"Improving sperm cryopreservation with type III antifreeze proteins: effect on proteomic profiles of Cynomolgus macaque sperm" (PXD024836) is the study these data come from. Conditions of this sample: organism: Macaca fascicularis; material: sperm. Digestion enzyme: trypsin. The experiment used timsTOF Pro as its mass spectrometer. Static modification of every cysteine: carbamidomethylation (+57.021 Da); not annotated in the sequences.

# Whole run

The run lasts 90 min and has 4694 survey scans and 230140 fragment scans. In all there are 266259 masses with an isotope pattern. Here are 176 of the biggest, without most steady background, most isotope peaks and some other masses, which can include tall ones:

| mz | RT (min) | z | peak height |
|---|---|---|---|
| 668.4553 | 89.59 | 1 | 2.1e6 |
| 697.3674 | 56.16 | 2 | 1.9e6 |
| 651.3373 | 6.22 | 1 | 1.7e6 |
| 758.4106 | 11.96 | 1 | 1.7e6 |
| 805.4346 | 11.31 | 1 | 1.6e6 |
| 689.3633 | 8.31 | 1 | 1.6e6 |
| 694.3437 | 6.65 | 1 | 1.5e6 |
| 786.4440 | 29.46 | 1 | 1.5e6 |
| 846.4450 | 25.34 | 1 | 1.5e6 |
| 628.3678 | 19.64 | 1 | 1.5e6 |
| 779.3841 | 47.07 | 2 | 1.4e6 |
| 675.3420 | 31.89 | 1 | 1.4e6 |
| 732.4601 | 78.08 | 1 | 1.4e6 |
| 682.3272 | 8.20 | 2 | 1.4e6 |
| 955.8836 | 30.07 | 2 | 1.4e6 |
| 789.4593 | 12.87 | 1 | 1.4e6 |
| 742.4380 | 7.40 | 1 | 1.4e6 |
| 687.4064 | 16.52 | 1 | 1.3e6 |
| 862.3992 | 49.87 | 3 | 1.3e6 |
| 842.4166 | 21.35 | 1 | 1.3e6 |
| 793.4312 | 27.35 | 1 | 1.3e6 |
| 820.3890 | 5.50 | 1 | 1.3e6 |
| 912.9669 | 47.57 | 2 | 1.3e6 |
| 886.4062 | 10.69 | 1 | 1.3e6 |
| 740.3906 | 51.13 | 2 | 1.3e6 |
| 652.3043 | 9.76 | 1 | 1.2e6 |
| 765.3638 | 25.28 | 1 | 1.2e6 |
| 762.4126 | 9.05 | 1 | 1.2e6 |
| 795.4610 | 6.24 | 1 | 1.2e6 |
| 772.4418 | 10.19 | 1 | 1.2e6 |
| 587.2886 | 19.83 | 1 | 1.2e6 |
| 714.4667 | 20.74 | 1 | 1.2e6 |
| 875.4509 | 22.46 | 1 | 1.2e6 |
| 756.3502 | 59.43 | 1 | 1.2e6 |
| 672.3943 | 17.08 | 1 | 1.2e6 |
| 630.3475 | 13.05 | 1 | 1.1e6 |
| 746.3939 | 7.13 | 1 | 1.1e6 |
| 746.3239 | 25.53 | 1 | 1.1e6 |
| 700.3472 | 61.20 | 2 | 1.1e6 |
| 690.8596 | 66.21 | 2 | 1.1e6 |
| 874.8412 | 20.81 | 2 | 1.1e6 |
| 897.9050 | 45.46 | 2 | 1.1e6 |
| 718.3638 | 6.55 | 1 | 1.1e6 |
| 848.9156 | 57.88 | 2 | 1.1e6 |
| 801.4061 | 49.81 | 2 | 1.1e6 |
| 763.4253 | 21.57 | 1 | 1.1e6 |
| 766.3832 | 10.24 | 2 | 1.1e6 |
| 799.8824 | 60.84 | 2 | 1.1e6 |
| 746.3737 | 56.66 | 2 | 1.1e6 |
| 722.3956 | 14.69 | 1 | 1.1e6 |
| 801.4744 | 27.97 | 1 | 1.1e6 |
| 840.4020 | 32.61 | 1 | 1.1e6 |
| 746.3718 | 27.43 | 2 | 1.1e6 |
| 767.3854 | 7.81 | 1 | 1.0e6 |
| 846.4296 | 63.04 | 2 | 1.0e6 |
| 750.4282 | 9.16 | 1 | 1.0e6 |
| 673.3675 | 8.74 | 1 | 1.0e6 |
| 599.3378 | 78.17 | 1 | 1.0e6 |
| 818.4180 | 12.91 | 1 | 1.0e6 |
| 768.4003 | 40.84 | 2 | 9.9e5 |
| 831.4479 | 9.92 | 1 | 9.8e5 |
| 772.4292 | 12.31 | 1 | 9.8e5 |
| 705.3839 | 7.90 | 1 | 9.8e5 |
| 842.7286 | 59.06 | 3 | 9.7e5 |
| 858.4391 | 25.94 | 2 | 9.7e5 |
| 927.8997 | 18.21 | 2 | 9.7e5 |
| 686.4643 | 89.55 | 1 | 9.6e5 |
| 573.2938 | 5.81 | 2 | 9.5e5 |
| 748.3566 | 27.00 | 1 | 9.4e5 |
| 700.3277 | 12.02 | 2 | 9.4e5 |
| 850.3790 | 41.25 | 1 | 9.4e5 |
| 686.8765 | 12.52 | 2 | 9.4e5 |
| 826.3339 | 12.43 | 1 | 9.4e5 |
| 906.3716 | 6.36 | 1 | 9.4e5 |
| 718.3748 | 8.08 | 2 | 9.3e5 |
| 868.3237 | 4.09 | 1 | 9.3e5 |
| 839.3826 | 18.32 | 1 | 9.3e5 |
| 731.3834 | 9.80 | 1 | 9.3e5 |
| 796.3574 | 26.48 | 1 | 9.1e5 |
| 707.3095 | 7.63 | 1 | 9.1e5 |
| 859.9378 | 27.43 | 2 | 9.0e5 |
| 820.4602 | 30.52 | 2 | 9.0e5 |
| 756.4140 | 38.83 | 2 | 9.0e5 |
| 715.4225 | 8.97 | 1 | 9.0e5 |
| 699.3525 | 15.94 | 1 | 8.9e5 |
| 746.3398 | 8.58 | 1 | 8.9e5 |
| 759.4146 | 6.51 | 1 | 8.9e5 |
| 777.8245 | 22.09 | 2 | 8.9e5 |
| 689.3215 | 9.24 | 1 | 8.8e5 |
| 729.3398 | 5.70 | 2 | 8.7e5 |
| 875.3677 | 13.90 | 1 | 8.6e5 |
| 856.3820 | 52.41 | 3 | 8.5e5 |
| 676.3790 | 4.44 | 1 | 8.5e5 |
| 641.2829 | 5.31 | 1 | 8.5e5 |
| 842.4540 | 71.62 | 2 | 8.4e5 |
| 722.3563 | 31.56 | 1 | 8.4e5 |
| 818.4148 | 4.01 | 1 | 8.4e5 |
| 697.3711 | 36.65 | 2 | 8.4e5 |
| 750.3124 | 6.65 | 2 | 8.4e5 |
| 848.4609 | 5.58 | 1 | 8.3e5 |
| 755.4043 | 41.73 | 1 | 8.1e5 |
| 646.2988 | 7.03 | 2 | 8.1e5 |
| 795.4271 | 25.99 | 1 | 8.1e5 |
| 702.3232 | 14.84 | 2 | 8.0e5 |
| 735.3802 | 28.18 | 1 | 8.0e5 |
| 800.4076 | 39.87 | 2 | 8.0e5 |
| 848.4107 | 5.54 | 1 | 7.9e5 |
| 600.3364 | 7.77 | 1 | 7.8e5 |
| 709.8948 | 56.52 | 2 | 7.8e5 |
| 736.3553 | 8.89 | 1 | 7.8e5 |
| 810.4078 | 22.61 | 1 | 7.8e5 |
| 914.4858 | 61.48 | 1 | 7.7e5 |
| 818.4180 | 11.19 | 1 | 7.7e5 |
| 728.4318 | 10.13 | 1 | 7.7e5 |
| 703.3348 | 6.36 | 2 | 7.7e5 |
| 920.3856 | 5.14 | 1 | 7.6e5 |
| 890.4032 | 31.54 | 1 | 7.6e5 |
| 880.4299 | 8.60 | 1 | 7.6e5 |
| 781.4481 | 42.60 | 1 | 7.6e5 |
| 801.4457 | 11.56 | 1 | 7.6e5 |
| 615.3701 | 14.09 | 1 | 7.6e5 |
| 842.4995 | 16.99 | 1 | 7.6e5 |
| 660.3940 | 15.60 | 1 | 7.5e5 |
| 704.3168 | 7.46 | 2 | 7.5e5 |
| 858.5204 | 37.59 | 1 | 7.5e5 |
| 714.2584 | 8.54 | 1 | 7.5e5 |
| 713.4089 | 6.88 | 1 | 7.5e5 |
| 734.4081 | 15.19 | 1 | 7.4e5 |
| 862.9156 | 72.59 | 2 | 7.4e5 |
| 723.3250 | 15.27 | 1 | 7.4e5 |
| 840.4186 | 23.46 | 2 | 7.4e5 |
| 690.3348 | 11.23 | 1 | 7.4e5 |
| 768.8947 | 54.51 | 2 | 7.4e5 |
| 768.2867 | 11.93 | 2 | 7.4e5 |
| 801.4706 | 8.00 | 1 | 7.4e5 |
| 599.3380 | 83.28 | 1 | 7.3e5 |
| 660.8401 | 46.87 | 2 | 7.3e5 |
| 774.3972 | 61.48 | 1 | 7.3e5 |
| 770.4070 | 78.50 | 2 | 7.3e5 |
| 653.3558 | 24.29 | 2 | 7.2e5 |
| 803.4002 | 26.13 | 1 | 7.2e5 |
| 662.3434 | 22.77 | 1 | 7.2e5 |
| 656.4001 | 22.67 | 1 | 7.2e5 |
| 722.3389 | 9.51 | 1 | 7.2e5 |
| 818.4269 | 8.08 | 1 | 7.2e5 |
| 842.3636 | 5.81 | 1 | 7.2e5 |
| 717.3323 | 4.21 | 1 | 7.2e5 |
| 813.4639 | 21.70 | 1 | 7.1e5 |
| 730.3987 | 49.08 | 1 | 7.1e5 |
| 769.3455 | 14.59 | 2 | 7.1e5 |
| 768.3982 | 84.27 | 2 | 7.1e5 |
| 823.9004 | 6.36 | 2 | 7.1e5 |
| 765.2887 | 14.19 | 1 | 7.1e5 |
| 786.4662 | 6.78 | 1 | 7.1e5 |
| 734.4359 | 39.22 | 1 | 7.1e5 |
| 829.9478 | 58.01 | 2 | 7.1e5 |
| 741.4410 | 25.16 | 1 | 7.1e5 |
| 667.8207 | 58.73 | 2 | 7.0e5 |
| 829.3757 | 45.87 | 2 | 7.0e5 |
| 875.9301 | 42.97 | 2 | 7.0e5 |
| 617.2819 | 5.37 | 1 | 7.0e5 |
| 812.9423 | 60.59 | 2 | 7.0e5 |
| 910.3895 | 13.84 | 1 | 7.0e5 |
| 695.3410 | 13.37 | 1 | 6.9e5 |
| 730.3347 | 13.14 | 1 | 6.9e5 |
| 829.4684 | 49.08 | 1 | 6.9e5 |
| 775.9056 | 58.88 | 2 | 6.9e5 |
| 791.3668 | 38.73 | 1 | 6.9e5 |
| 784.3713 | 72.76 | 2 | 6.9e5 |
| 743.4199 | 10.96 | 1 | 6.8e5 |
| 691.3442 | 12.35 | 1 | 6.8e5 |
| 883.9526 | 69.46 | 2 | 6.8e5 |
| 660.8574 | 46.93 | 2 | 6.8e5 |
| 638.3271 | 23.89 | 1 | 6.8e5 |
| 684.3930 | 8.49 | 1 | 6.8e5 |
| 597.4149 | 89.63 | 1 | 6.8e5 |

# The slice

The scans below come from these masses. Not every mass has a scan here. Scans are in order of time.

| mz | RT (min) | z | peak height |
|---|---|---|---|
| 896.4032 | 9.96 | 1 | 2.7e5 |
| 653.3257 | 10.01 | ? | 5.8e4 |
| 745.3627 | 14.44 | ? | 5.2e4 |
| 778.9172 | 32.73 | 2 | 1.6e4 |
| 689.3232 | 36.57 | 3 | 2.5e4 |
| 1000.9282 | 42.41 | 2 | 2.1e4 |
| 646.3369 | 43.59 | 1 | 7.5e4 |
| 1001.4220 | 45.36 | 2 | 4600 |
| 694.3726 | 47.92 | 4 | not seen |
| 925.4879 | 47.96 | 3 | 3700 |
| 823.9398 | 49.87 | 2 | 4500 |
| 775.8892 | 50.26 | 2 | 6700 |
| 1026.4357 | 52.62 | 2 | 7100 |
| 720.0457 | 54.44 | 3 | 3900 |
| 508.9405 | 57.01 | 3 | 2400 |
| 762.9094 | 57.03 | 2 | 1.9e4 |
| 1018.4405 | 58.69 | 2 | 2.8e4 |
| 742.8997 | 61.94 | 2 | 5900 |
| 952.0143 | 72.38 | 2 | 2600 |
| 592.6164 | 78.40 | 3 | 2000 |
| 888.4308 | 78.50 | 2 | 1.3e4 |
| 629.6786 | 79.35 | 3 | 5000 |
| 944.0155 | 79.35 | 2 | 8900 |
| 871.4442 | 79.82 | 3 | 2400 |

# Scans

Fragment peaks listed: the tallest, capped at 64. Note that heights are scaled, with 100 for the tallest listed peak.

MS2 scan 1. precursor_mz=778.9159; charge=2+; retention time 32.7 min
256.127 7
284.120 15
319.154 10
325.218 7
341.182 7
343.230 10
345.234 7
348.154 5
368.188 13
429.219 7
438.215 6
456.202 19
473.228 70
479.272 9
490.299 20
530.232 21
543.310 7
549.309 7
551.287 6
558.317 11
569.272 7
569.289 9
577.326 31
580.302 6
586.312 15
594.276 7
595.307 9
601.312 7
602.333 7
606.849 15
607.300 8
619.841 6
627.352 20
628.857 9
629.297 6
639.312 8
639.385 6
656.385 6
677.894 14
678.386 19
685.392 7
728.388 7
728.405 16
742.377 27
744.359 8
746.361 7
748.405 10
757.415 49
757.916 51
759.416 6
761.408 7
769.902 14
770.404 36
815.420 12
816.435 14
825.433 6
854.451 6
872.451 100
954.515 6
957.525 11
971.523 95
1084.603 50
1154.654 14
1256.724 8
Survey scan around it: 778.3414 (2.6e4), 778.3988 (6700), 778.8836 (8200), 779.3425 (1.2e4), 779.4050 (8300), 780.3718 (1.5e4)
Leading candidate: DSVK[Carbamyl]IVGSTHFPVK, fairly confident
Annotated peaks: [(284.120, "b3-18"), (325.218, "y3-18"), (343.230, "y3"), (456.202, "b4-17"), (473.228, "b4"), (490.299, "y4"), (558.317, "a5"), (569.289, "b5-17"), (586.312, "b5"), (619.841, "y11-17^2"), (627.352, "y5"), (677.894, "y12^2"), (685.392, "b6"), (728.405, "y6"), (769.902, "precursor-18^2"), (770.404, "precursor-17^2"), (815.420, "y7"), (854.451, "y8-18"), (872.451, "y8"), (954.515, "y9-17"), (971.523, "y9"), (1084.603, "y10")]

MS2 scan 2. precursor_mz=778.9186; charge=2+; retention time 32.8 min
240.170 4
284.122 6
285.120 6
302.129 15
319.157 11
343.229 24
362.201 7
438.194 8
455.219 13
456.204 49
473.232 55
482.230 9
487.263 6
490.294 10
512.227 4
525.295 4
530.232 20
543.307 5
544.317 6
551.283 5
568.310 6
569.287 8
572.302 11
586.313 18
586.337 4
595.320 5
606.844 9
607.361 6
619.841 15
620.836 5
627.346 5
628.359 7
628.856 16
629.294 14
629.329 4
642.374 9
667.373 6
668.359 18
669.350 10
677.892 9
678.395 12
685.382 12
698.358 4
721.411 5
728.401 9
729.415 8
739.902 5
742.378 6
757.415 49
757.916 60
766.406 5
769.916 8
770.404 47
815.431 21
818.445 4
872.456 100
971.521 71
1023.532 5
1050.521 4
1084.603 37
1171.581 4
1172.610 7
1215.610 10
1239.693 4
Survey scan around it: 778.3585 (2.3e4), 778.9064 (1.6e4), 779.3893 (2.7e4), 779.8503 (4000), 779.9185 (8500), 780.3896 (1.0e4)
The same precursor as scan 1 and at about the same time. The peaks in common include scan 1's y4, y5, y6, y7, y8, y9, y10 and y12^2.
Leading candidate: DSVK[Carbamyl]IVGSTHFPVK, fairly confident
Annotated peaks: [(284.122, "b3-18"), (302.129, "b3"), (343.229, "y3"), (455.219, "b4-18"), (456.204, "b4-17"), (473.232, "b4"), (490.294, "y4"), (568.310, "b5-18"), (569.287, "b5-17"), (586.313, "b5"), (619.841, "y11-17^2"), (627.346, "y5"), (628.359, "y11^2"), (667.373, "b6-18"), (668.359, "b6-17"), (677.892, "y12^2"), (678.395, "y12^2+i"), (685.382, "b6"), (721.411, "y13^2"), (728.401, "y6"), (769.916, "precursor-18^2"), (770.404, "precursor-17^2"), (815.431, "y7"), (872.456, "y8"), (971.521, "y9"), (1050.521, "b10-17"), (1084.603, "y10")]

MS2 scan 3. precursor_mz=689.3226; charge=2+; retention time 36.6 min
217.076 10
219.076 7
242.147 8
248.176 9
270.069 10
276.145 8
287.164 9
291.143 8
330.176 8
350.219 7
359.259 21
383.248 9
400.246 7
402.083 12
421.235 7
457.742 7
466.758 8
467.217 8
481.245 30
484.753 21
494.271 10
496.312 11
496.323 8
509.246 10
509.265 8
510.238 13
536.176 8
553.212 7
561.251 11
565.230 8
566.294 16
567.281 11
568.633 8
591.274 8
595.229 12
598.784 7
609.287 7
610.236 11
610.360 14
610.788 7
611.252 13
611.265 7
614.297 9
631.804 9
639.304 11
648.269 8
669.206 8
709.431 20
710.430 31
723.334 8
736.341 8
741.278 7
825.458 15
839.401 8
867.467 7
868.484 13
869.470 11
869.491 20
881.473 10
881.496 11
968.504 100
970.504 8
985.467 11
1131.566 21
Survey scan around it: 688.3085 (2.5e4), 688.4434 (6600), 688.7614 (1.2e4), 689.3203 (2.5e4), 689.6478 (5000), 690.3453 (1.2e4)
Leading candidate: DMYSGDVNHLVK, confident
Annotated peaks: [(219.076, "a2"), (359.259, "y3"), (484.753, "y9^2"), (496.323, "y4"), (536.176, "b5-18"), (566.294, "y10^2"), (610.360, "y5"), (631.804, "y11^2"), (669.206, "b6"), (709.431, "y6"), (881.473, "y8"), (968.504, "y9"), (1131.566, "y10")]

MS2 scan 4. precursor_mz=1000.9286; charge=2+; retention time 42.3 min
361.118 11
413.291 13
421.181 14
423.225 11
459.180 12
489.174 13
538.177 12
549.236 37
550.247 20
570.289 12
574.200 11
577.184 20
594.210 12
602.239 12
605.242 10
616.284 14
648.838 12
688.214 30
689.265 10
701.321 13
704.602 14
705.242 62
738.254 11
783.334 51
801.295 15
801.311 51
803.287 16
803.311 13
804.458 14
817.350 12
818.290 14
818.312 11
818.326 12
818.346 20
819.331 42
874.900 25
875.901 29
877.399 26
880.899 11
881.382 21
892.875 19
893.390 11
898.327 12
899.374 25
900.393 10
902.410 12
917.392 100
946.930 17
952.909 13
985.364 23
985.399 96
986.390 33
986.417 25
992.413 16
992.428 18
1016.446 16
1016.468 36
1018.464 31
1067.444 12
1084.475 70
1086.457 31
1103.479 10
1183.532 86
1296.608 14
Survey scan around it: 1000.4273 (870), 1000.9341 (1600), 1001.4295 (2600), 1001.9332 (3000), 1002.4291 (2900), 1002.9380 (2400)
Leading candidate: TDMDNQIVVSDYAQMDR, confident
Annotated peaks: [(421.181, "y3"), (489.174, "int MDNQ"), (549.236, "y4"), (577.184, "b5"), (688.214, "b6-17"), (705.242, "b6"), (783.334, "y6"), (801.311, "b7-17"), (818.326, "b7"), (899.374, "b8-18"), (917.392, "b8"), (985.399, "y8"), (992.428, "precursor-17^2"), (1016.468, "b9"), (1067.444, "y9-17"), (1084.475, "y9"), (1086.457, "b10-17"), (1103.479, "b10"), (1183.532, "y10"), (1296.608, "y11")]

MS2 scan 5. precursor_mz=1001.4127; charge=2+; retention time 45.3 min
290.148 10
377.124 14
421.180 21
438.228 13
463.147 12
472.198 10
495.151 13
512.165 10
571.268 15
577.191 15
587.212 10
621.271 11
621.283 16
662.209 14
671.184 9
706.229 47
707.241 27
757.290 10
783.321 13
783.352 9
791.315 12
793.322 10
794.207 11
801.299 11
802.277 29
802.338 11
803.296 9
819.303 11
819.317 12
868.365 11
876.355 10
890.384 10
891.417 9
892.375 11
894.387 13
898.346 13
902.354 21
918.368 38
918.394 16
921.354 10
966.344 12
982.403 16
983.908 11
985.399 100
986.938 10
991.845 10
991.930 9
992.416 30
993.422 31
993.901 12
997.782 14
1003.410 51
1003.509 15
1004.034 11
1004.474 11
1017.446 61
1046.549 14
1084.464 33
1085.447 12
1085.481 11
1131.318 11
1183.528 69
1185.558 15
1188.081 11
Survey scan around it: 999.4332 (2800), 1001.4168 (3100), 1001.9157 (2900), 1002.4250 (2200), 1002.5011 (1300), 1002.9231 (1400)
Compared with scan 4, the neutral mass is about 0.97 Da heavier. Recurring here: that scan's b5, y3, y6, y8, y9 and y10. Moved by the same mass: scan 4's b9 to 1017.446.
Leading candidate: TDMDNQ[Deamidated]IVVSDYAQMDR, leaning; or TDMDN[Deamidated]QIVVSDYAQMDR, doubtful
The peaks do not settle the modification site.
Annotated peaks (first sequence): [(290.148, "y2"), (421.180, "y3"), (463.147, "b4"), (472.198, "int DNQ[Deamidated]I"), (577.191, "b5"), (706.229, "b6"), (783.352, "y6"), (791.315, "a7"), (801.299, "b7-18"), (802.277, "b7-17"), (819.317, "b7"), (890.384, "a8"), (918.394, "b8"), (985.399, "y8"), (992.416, "precursor-18^2"), (1017.446, "b9"), (1084.464, "y9"), (1183.528, "y10")]

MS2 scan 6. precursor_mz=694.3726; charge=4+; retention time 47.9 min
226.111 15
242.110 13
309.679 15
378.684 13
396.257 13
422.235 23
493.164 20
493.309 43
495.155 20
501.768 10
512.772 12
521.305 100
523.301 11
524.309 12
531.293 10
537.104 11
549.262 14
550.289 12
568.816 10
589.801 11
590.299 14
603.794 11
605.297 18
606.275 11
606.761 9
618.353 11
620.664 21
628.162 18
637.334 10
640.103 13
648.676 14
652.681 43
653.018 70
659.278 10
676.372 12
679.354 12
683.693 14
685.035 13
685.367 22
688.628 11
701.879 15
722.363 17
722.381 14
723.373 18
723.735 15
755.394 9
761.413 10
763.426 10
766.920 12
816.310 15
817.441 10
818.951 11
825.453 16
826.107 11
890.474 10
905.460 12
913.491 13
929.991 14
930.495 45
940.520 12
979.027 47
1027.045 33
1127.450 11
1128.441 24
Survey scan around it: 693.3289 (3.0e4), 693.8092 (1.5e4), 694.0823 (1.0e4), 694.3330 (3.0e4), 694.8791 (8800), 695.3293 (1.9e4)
Leading candidate: SNPPGLGVPPPQTLQLHSVTHVIEEK, tentative
Annotated peaks: [(512.772, "y9-17^2"), (549.262, "b6-17"), (589.801, "y10^2"), (590.299, "y10^2+i"), (605.297, "b7-18"), (606.275, "b7-17"), (637.334, "y11-18^2"), (652.681, "y17^3"), (653.018, "y17^3+i"), (685.035, "y18^3"), (685.367, "y18^3+i"), (722.381, "b8"), (766.920, "y13^2"), (817.441, "y14^2"), (826.107, "y23^3"), (929.991, "y16^2"), (1027.045, "y18^2")]

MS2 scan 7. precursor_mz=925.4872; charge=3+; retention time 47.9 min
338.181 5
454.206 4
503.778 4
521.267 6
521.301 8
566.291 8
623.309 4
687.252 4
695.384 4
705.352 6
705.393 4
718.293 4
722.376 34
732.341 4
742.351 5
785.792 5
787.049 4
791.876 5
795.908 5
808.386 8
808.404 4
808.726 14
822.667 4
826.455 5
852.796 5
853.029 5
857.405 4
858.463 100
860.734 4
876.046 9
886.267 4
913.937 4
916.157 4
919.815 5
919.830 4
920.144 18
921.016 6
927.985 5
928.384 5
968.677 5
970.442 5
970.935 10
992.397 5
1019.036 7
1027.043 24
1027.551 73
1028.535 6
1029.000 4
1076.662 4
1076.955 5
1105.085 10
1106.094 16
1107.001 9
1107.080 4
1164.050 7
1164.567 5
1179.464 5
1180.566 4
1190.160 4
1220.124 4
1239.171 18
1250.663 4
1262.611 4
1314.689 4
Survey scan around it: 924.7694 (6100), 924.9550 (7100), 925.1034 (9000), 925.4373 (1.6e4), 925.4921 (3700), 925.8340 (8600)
Leading candidate: SNPPGLGVPPPQTLQLHSVTHVIEEK, tentative
Annotated peaks: [(338.181, "int LHS"), (521.267, "int PPPQT"), (521.301, "int PPGLGV"), (566.291, "b6"), (623.309, "b7"), (705.352, "b8-17"), (722.376, "b8"), (858.463, "b17-18^2"), (919.830, "precursor-17^3"), (921.016, "y16-18^2"), (1027.043, "y18^2"), (1105.085, "y20^2"), (1190.160, "y22^2"), (1314.689, "b25^2")]

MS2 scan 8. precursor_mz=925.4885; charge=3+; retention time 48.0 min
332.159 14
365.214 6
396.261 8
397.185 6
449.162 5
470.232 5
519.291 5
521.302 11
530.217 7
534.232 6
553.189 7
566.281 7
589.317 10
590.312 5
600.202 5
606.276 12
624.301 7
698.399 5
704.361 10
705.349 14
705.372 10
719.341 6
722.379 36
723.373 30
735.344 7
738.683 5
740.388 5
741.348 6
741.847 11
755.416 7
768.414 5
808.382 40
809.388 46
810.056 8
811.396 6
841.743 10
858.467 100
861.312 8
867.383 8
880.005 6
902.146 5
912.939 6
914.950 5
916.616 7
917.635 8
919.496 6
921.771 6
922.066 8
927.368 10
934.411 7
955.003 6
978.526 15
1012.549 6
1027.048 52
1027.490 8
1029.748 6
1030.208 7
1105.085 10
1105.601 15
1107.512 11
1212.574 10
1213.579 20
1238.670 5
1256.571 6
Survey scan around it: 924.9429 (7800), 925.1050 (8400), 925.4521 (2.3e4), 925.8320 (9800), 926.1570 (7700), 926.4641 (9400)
Leading candidate: SNPPGLGVPPPQTLQLHSVTHVIEEK, tentative
Annotated peaks: [(365.214, "int PPGL"), (521.302, "int PPGLGV"), (566.281, "b6"), (606.276, "b7-17"), (704.361, "b8-18"), (705.349, "b8-17"), (722.379, "b8"), (858.467, "b17-18^2"), (919.496, "precursor-18^3"), (978.526, "y17^2"), (1027.048, "y18^2"), (1105.085, "y20^2"), (1238.670, "y23^2")]

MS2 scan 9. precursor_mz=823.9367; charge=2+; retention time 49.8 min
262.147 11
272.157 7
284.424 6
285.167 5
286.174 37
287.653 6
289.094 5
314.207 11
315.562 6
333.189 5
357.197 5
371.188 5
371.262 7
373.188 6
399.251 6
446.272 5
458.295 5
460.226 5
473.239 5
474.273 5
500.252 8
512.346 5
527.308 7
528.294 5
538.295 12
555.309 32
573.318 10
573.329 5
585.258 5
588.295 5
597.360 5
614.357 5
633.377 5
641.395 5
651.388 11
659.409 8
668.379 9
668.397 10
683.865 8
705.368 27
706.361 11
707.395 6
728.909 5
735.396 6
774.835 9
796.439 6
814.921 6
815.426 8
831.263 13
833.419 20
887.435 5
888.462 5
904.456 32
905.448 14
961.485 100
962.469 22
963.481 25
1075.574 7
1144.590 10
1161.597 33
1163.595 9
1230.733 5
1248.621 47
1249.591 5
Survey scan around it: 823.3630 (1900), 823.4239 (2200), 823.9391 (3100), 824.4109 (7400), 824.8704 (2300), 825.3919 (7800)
Leading candidate: TALLSSLGAQCVIASR, confident
Annotated peaks: [(262.147, "y2"), (272.157, "int IAS"), (286.174, "b3"), (289.094, "int QC"), (314.207, "int LLS"), (333.189, "y3"), (371.262, "a4"), (373.188, "int CVI"), (399.251, "b4"), (446.272, "y4"), (555.309, "b6-18"), (573.329, "b6"), (668.397, "b7-18"), (705.368, "y6"), (728.909, "y14-18^2"), (796.439, "b9-18"), (815.426, "precursor-17^2"), (833.419, "y7"), (887.435, "y8-17"), (904.456, "y8"), (961.485, "y9"), (1144.590, "y11-17"), (1161.597, "y11"), (1248.621, "y12")]

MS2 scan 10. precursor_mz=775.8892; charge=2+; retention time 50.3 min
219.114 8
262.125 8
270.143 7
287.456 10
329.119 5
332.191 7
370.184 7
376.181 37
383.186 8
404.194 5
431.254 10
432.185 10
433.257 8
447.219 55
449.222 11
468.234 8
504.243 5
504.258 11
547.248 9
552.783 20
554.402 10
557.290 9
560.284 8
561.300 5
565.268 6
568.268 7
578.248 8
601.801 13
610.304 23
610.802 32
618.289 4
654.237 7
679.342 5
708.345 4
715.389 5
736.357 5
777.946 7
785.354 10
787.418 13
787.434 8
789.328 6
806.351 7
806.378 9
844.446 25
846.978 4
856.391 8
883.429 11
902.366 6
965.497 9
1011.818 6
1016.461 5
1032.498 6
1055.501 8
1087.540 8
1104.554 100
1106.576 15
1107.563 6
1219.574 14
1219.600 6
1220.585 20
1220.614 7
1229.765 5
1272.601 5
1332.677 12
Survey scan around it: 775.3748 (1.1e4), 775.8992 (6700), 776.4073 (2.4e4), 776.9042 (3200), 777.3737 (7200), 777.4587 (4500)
Leading candidate: AFLDPYGNLEQVGK, confident
Annotated peaks: [(219.114, "b2"), (332.191, "b3"), (376.181, "int FLD"), (431.254, "y4"), (432.185, "int PYGN"), (447.219, "b4"), (504.258, "y9^2"), (552.783, "y10^2"), (610.304, "y11^2"), (610.802, "y11^2+i"), (787.434, "y7"), (844.446, "y8"), (1087.540, "y10-17"), (1104.554, "y10"), (1219.600, "y11"), (1220.614, "y11+i"), (1332.677, "y12")]

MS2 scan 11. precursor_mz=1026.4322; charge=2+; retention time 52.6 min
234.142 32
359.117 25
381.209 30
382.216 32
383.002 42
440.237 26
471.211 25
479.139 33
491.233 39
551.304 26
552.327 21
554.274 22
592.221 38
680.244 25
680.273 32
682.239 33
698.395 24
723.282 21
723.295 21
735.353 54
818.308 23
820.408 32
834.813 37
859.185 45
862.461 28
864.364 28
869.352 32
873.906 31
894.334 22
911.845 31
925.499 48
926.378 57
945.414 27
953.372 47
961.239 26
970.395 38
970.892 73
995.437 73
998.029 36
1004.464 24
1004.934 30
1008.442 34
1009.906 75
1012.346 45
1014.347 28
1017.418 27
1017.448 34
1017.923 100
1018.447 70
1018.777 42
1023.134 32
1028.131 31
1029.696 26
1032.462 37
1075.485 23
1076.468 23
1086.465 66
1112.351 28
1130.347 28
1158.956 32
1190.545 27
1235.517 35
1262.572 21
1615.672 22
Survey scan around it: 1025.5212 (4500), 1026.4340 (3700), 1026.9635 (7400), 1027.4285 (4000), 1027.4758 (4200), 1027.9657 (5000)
Leading candidate: LSCM[Oxidation]TNCEDINFLGFSK, fairly confident
Annotated peaks: [(234.142, "y2"), (381.209, "y3"), (551.304, "y5"), (698.395, "y6"), (723.282, "b6"), (925.499, "y8"), (926.378, "y15^2"), (1012.346, "b8"), (1017.448, "precursor-18^2"), (1017.923, "precursor-17^2")]

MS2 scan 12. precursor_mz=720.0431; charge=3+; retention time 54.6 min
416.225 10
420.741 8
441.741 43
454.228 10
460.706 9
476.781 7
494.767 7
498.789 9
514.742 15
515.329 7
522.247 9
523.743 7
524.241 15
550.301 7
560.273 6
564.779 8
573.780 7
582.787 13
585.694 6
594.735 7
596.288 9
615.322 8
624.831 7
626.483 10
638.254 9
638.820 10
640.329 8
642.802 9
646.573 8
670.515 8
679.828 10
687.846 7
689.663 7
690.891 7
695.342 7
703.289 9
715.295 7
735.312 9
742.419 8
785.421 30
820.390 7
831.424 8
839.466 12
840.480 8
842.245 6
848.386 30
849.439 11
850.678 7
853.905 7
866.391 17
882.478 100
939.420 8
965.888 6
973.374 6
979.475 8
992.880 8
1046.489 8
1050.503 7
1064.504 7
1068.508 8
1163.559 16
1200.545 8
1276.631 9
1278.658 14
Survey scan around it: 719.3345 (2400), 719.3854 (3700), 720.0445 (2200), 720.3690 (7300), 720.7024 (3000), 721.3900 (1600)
Leading candidate: EPEHYPLPTVLPPLCPK[Carbamyl]K, doubtful; or EPEHYPLPTVLPPLCPKK[Carbamyl], doubtful
The peaks do not settle the modification site.
Annotated peaks (first sequence): [(441.741, "y7^2"), (523.743, "b9-18^2"), (638.254, "b5-18"), (638.820, "b11^2"), (735.312, "b6-18"), (785.421, "y6"), (848.386, "b7-18"), (866.391, "b7"), (882.478, "y7"), (1046.489, "b9-18"), (1064.504, "b9"), (1163.559, "b10"), (1276.631, "b11")]

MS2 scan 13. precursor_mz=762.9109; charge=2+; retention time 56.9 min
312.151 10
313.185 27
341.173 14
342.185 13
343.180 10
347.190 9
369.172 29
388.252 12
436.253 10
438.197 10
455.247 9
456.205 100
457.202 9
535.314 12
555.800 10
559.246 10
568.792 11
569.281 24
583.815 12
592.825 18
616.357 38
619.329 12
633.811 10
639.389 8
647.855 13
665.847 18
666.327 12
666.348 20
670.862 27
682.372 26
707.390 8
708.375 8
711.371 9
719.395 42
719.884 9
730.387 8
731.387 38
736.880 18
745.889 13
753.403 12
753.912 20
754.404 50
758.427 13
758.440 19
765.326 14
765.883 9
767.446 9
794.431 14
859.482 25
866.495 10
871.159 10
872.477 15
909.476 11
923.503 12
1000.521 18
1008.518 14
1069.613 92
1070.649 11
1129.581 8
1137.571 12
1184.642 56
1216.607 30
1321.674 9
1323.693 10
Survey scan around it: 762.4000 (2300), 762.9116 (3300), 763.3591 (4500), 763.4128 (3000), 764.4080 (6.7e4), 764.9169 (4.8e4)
Leading candidate: SPGVDPLKDVEALGK, confident
Annotated peaks: [(312.151, "int VDP"), (313.185, "a4"), (341.173, "b4"), (369.172, "int PGVD"), (388.252, "y4"), (438.197, "b5-18"), (456.205, "b5"), (535.314, "y10^2"), (569.281, "b11^2"), (583.815, "y11-18^2"), (592.825, "y11^2"), (616.357, "y6"), (666.348, "b7"), (670.862, "y13^2"), (682.372, "int PLKDVE"), (719.395, "y14^2"), (731.387, "y7"), (753.912, "precursor-18^2"), (754.404, "precursor-17^2"), (794.431, "b8"), (859.482, "y8"), (909.476, "b9"), (1008.518, "b10"), (1069.613, "y10"), (1137.571, "b11"), (1184.642, "y11"), (1321.674, "b13"), (1323.693, "y13-17")]

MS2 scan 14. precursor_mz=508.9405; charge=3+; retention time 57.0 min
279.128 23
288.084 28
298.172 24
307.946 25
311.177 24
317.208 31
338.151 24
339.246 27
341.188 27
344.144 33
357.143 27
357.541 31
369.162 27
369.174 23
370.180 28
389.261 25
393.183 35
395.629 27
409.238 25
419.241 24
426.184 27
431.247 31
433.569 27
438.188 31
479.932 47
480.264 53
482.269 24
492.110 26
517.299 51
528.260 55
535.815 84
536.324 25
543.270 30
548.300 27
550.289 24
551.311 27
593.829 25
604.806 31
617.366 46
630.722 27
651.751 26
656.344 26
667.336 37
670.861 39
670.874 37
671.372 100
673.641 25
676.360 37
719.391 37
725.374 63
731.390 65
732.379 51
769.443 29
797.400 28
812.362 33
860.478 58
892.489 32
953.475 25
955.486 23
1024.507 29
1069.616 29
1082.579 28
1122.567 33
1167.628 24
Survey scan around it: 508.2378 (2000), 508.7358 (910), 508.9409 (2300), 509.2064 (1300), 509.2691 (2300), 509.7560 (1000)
Same neutral mass as scan 13, in a different charge state and at about the same time. Shared peaks include that scan's y7, y10, y13^2 and y14^2.
Leading candidate: SPGVDPLKDVEALGK, leaning
Annotated peaks: [(341.188, "b4"), (479.932, "y14^3"), (480.264, "y14^3+i"), (517.299, "y5"), (604.806, "b12^2"), (670.874, "y13^2"), (719.391, "y14^2"), (731.390, "y7"), (1069.616, "y10"), (1167.628, "y11-17")]

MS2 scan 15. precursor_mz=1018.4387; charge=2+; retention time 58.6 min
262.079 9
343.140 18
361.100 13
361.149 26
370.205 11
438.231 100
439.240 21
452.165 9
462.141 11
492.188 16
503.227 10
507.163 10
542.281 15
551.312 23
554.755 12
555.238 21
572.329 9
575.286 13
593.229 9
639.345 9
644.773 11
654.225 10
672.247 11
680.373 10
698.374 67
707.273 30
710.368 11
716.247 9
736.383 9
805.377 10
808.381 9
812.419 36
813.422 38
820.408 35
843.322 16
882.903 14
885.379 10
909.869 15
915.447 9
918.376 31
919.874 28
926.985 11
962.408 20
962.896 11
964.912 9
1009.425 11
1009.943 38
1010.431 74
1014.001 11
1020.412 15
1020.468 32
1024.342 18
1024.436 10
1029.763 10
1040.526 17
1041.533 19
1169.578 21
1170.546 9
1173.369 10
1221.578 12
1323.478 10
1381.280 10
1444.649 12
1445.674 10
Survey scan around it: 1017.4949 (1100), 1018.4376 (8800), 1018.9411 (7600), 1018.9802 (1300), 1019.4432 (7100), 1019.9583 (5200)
Leading candidate: LSCMTNCEDINFLGFSK, confident
Annotated peaks: [(343.140, "b3-18"), (361.149, "b3"), (438.231, "y4"), (492.188, "b4"), (507.163, "int CMTN"), (551.312, "y5"), (593.229, "b5"), (680.373, "y6-18"), (698.374, "y6"), (707.273, "b6"), (812.419, "y7"), (909.869, "y15-17^2"), (918.376, "y15^2"), (1009.425, "precursor-18^2"), (1040.526, "y9"), (1041.533, "y9+i"), (1169.578, "y10")]

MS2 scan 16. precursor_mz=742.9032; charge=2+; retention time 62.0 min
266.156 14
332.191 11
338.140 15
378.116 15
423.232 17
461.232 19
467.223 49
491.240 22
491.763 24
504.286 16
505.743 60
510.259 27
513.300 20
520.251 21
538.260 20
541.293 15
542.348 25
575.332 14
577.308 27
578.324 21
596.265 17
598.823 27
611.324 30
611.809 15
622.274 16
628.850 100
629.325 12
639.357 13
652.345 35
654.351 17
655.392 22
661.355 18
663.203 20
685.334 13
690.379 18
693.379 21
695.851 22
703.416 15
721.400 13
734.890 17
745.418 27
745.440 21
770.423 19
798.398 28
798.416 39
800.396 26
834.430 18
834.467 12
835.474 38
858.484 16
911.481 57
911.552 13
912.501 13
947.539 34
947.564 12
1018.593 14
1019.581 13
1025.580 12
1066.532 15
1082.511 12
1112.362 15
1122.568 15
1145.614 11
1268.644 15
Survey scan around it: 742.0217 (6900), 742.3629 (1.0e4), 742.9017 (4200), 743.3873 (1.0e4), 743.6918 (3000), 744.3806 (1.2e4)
Leading candidate: DLTHAIFILENAK, confident
Annotated peaks: [(332.191, "y3"), (423.232, "int LTHA"), (461.232, "y4"), (467.223, "b4"), (520.251, "b5-18"), (538.260, "b5"), (577.308, "b10^2"), (578.324, "y10^2"), (628.850, "y11^2"), (798.416, "b7"), (834.467, "y7"), (911.481, "b8"), (947.564, "y8"), (1018.593, "y9")]

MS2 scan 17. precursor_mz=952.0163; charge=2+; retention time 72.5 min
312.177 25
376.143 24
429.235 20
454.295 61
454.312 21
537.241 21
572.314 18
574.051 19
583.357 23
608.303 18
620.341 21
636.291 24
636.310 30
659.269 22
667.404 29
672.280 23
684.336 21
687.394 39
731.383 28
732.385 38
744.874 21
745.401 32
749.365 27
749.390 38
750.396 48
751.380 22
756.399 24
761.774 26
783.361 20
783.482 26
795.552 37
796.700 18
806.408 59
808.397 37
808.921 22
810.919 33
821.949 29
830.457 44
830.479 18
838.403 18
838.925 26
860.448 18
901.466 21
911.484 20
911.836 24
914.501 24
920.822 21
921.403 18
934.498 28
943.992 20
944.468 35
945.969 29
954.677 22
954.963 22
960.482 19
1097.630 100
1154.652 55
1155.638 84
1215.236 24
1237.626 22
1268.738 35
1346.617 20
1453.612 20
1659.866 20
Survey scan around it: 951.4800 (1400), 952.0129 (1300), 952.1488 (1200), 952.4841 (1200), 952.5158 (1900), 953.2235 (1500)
Leading candidate: LFEM[Oxidation]VLGPAVYNVPLPK, confident
Annotated peaks: [(454.295, "y4"), (537.241, "b4"), (636.310, "b5"), (667.404, "y6"), (731.383, "b6-18"), (749.390, "b6"), (806.408, "b7"), (821.949, "y15^2"), (830.479, "y7"), (1097.630, "y10"), (1154.652, "y11"), (1659.866, "b15")]

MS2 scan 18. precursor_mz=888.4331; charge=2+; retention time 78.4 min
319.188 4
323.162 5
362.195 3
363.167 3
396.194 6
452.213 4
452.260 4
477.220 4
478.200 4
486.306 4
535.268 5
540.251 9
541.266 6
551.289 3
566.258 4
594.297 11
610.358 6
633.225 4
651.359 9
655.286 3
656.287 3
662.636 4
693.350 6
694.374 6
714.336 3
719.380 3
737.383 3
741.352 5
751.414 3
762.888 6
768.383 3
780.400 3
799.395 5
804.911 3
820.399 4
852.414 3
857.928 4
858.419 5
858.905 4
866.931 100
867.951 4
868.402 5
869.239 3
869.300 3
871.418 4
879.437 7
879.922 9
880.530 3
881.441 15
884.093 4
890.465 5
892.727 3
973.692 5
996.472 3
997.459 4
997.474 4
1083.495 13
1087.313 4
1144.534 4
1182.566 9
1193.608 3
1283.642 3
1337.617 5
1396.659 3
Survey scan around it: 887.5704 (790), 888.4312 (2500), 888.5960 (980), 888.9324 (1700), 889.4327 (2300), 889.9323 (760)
Leading candidate: [Carbamyl]-HAKDVVSDLIDSFMR, tentative; or HAK[Carbamyl]DVVSDLIDSFMR, doubtful
The peaks do not settle the modification site.
Annotated peaks (first sequence): [(362.195, "b3-18"), (363.167, "b3-17"), (477.220, "b4-18"), (478.200, "b4-17"), (540.251, "y4"), (594.297, "b5"), (655.286, "y5"), (693.350, "b6"), (762.888, "y13^2"), (768.383, "y6"), (780.400, "b7"), (879.437, "precursor-18^2"), (879.922, "precursor-17^2"), (881.441, "y7"), (996.472, "y8"), (1083.495, "y9"), (1182.566, "y10"), (1396.659, "y12")]

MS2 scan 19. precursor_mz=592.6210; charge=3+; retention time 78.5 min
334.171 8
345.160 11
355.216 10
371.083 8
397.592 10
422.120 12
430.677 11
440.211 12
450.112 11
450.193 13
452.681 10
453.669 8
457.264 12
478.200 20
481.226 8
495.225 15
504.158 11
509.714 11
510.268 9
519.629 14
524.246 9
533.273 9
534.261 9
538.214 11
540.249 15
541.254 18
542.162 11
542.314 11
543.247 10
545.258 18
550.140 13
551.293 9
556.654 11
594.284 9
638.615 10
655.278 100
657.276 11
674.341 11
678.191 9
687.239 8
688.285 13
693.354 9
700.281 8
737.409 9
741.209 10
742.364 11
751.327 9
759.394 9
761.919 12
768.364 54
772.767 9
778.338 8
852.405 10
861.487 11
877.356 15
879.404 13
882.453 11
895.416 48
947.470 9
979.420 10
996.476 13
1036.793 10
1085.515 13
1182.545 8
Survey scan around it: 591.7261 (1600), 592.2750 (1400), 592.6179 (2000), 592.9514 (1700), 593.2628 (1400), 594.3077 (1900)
Leading candidate: HAK[Carbamyl]DVVSDLIDSFMR, doubtful; or [Carbamyl]-HAKDVVSDLIDSFMR, doubtful
The peaks do not settle the modification site.
Annotated peaks (first sequence): [(478.200, "b4-17"), (495.225, "b4"), (540.249, "y4"), (594.284, "b5"), (655.278, "y5"), (693.354, "b6"), (751.327, "y6-17"), (768.364, "y6"), (895.416, "b8"), (996.476, "y8")]

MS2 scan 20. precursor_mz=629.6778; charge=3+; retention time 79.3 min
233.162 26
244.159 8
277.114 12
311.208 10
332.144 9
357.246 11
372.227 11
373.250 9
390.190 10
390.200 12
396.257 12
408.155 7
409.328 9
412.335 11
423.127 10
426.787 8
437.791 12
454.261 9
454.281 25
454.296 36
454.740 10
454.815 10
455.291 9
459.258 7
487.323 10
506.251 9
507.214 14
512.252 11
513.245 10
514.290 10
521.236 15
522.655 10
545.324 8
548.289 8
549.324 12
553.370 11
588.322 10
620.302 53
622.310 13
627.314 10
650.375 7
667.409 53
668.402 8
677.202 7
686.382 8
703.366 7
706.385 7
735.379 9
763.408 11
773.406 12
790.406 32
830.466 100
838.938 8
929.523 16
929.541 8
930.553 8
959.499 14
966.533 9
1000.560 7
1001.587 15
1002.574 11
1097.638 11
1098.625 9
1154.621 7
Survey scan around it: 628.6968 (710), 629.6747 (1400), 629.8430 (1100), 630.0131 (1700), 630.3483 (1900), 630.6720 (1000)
Compared with scan 17, the neutral mass is about 16.01 Da lighter. Recurring here: scan 17's y4, y6, y7 and y10. Shifted by that mass: that scan's b4 to 521.236, b5 to 620.302, b7 to 790.406.
Leading candidate: LFEMVLGPAVYNVPLPK, confident
Annotated peaks: [(233.162, "a2"), (244.159, "y2"), (277.114, "int FE"), (357.246, "y3"), (390.200, "b3"), (408.155, "int FEM"), (454.296, "y4"), (521.236, "b4"), (549.324, "y10^2"), (553.370, "y5"), (620.302, "b5"), (650.375, "y6-17"), (667.409, "y6"), (790.406, "b7"), (830.466, "y7"), (929.541, "y8"), (1000.560, "y9"), (1097.638, "y10")]

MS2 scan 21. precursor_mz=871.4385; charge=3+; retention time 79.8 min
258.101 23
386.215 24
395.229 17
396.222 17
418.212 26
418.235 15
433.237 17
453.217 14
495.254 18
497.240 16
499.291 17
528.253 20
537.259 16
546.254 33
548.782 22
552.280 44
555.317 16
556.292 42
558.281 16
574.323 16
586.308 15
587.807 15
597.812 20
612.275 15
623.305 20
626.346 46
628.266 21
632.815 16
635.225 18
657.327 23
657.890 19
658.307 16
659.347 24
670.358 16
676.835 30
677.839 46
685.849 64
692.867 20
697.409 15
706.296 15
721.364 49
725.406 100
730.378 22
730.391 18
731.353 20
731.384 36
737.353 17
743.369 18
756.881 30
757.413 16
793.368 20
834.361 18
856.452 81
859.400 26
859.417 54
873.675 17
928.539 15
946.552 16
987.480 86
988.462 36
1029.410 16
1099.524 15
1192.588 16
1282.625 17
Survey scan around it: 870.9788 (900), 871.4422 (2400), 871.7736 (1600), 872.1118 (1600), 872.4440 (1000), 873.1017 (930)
Leading candidate: PSSLLGAVMPASTSAAALQEALENAGR, fairly confident
Annotated peaks: [(528.253, "y5-18"), (546.254, "y5"), (555.317, "b6"), (586.308, "y11^2"), (626.346, "b7"), (657.327, "y13^2"), (659.347, "y6"), (725.406, "b8"), (730.378, "y7"), (856.452, "b9"), (859.417, "y8"), (987.480, "y9")]

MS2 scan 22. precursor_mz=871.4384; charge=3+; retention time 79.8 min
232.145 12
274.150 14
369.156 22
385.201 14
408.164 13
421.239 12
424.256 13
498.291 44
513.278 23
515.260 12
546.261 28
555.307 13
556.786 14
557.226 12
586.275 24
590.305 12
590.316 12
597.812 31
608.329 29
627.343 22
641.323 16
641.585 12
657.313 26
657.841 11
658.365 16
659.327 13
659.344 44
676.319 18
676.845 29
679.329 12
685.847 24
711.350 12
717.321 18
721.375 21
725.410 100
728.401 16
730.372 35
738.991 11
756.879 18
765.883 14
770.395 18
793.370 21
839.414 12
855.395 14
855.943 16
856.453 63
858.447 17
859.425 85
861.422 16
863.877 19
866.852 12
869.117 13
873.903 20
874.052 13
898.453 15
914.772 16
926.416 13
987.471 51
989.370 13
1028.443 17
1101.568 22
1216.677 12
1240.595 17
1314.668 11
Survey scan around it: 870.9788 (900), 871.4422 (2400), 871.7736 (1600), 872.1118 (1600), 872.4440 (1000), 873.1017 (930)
Same precursor as scan 21 and at about the same time. Recurring here: scan 21's b6, b8, b9, y5, y6, y7, y8 and y9.
Leading candidate: PSSLLGAVMPASTSAAALQEALENAGR, fairly confident
Annotated peaks: [(232.145, "y2"), (385.201, "b4"), (498.291, "b5"), (546.261, "y5"), (555.307, "b6"), (608.329, "b7-18"), (641.323, "y6-18"), (659.344, "y6"), (725.410, "b8"), (730.372, "y7"), (856.453, "b9"), (859.425, "y8"), (987.471, "y9")]

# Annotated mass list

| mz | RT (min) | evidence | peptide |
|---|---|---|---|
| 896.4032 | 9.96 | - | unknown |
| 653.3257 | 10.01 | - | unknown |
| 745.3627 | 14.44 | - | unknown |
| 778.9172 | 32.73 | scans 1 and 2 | DSVK[Carbamyl]IVGSTHFPVK |
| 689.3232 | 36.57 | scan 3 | DMYSGDVNHLVK |
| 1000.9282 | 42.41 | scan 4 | TDMDNQIVVSDYAQMDR |
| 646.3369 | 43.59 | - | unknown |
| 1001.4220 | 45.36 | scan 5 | TDMDNQ[Deamidated]IVVSDYAQMDR (site uncertain) |
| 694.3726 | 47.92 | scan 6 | SNPPGLGVPPPQTLQLHSVTHVIEEK (uncertain) |
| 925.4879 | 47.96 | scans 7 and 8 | SNPPGLGVPPPQTLQLHSVTHVIEEK (uncertain) |
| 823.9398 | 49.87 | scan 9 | TALLSSLGAQCVIASR |
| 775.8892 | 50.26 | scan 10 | AFLDPYGNLEQVGK |
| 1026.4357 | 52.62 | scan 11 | LSCM[Oxidation]TNCEDINFLGFSK |
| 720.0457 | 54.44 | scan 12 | EPEHYPLPTVLPPLCPK[Carbamyl]K (only a guess) |
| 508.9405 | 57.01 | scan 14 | SPGVDPLKDVEALGK (uncertain) |
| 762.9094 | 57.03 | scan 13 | SPGVDPLKDVEALGK |
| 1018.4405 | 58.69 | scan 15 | LSCMTNCEDINFLGFSK |
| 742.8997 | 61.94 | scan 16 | DLTHAIFILENAK |
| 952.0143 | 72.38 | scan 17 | LFEM[Oxidation]VLGPAVYNVPLPK |
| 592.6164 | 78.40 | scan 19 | HAK[Carbamyl]DVVSDLIDSFMR (only a guess) |
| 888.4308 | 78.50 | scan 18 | [Carbamyl]-HAKDVVSDLIDSFMR (site uncertain) |
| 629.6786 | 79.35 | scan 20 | LFEMVLGPAVYNVPLPK |
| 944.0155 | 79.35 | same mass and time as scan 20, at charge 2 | LFEMVLGPAVYNVPLPK |
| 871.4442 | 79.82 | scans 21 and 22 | PSSLLGAVMPASTSAAALQEALENAGR |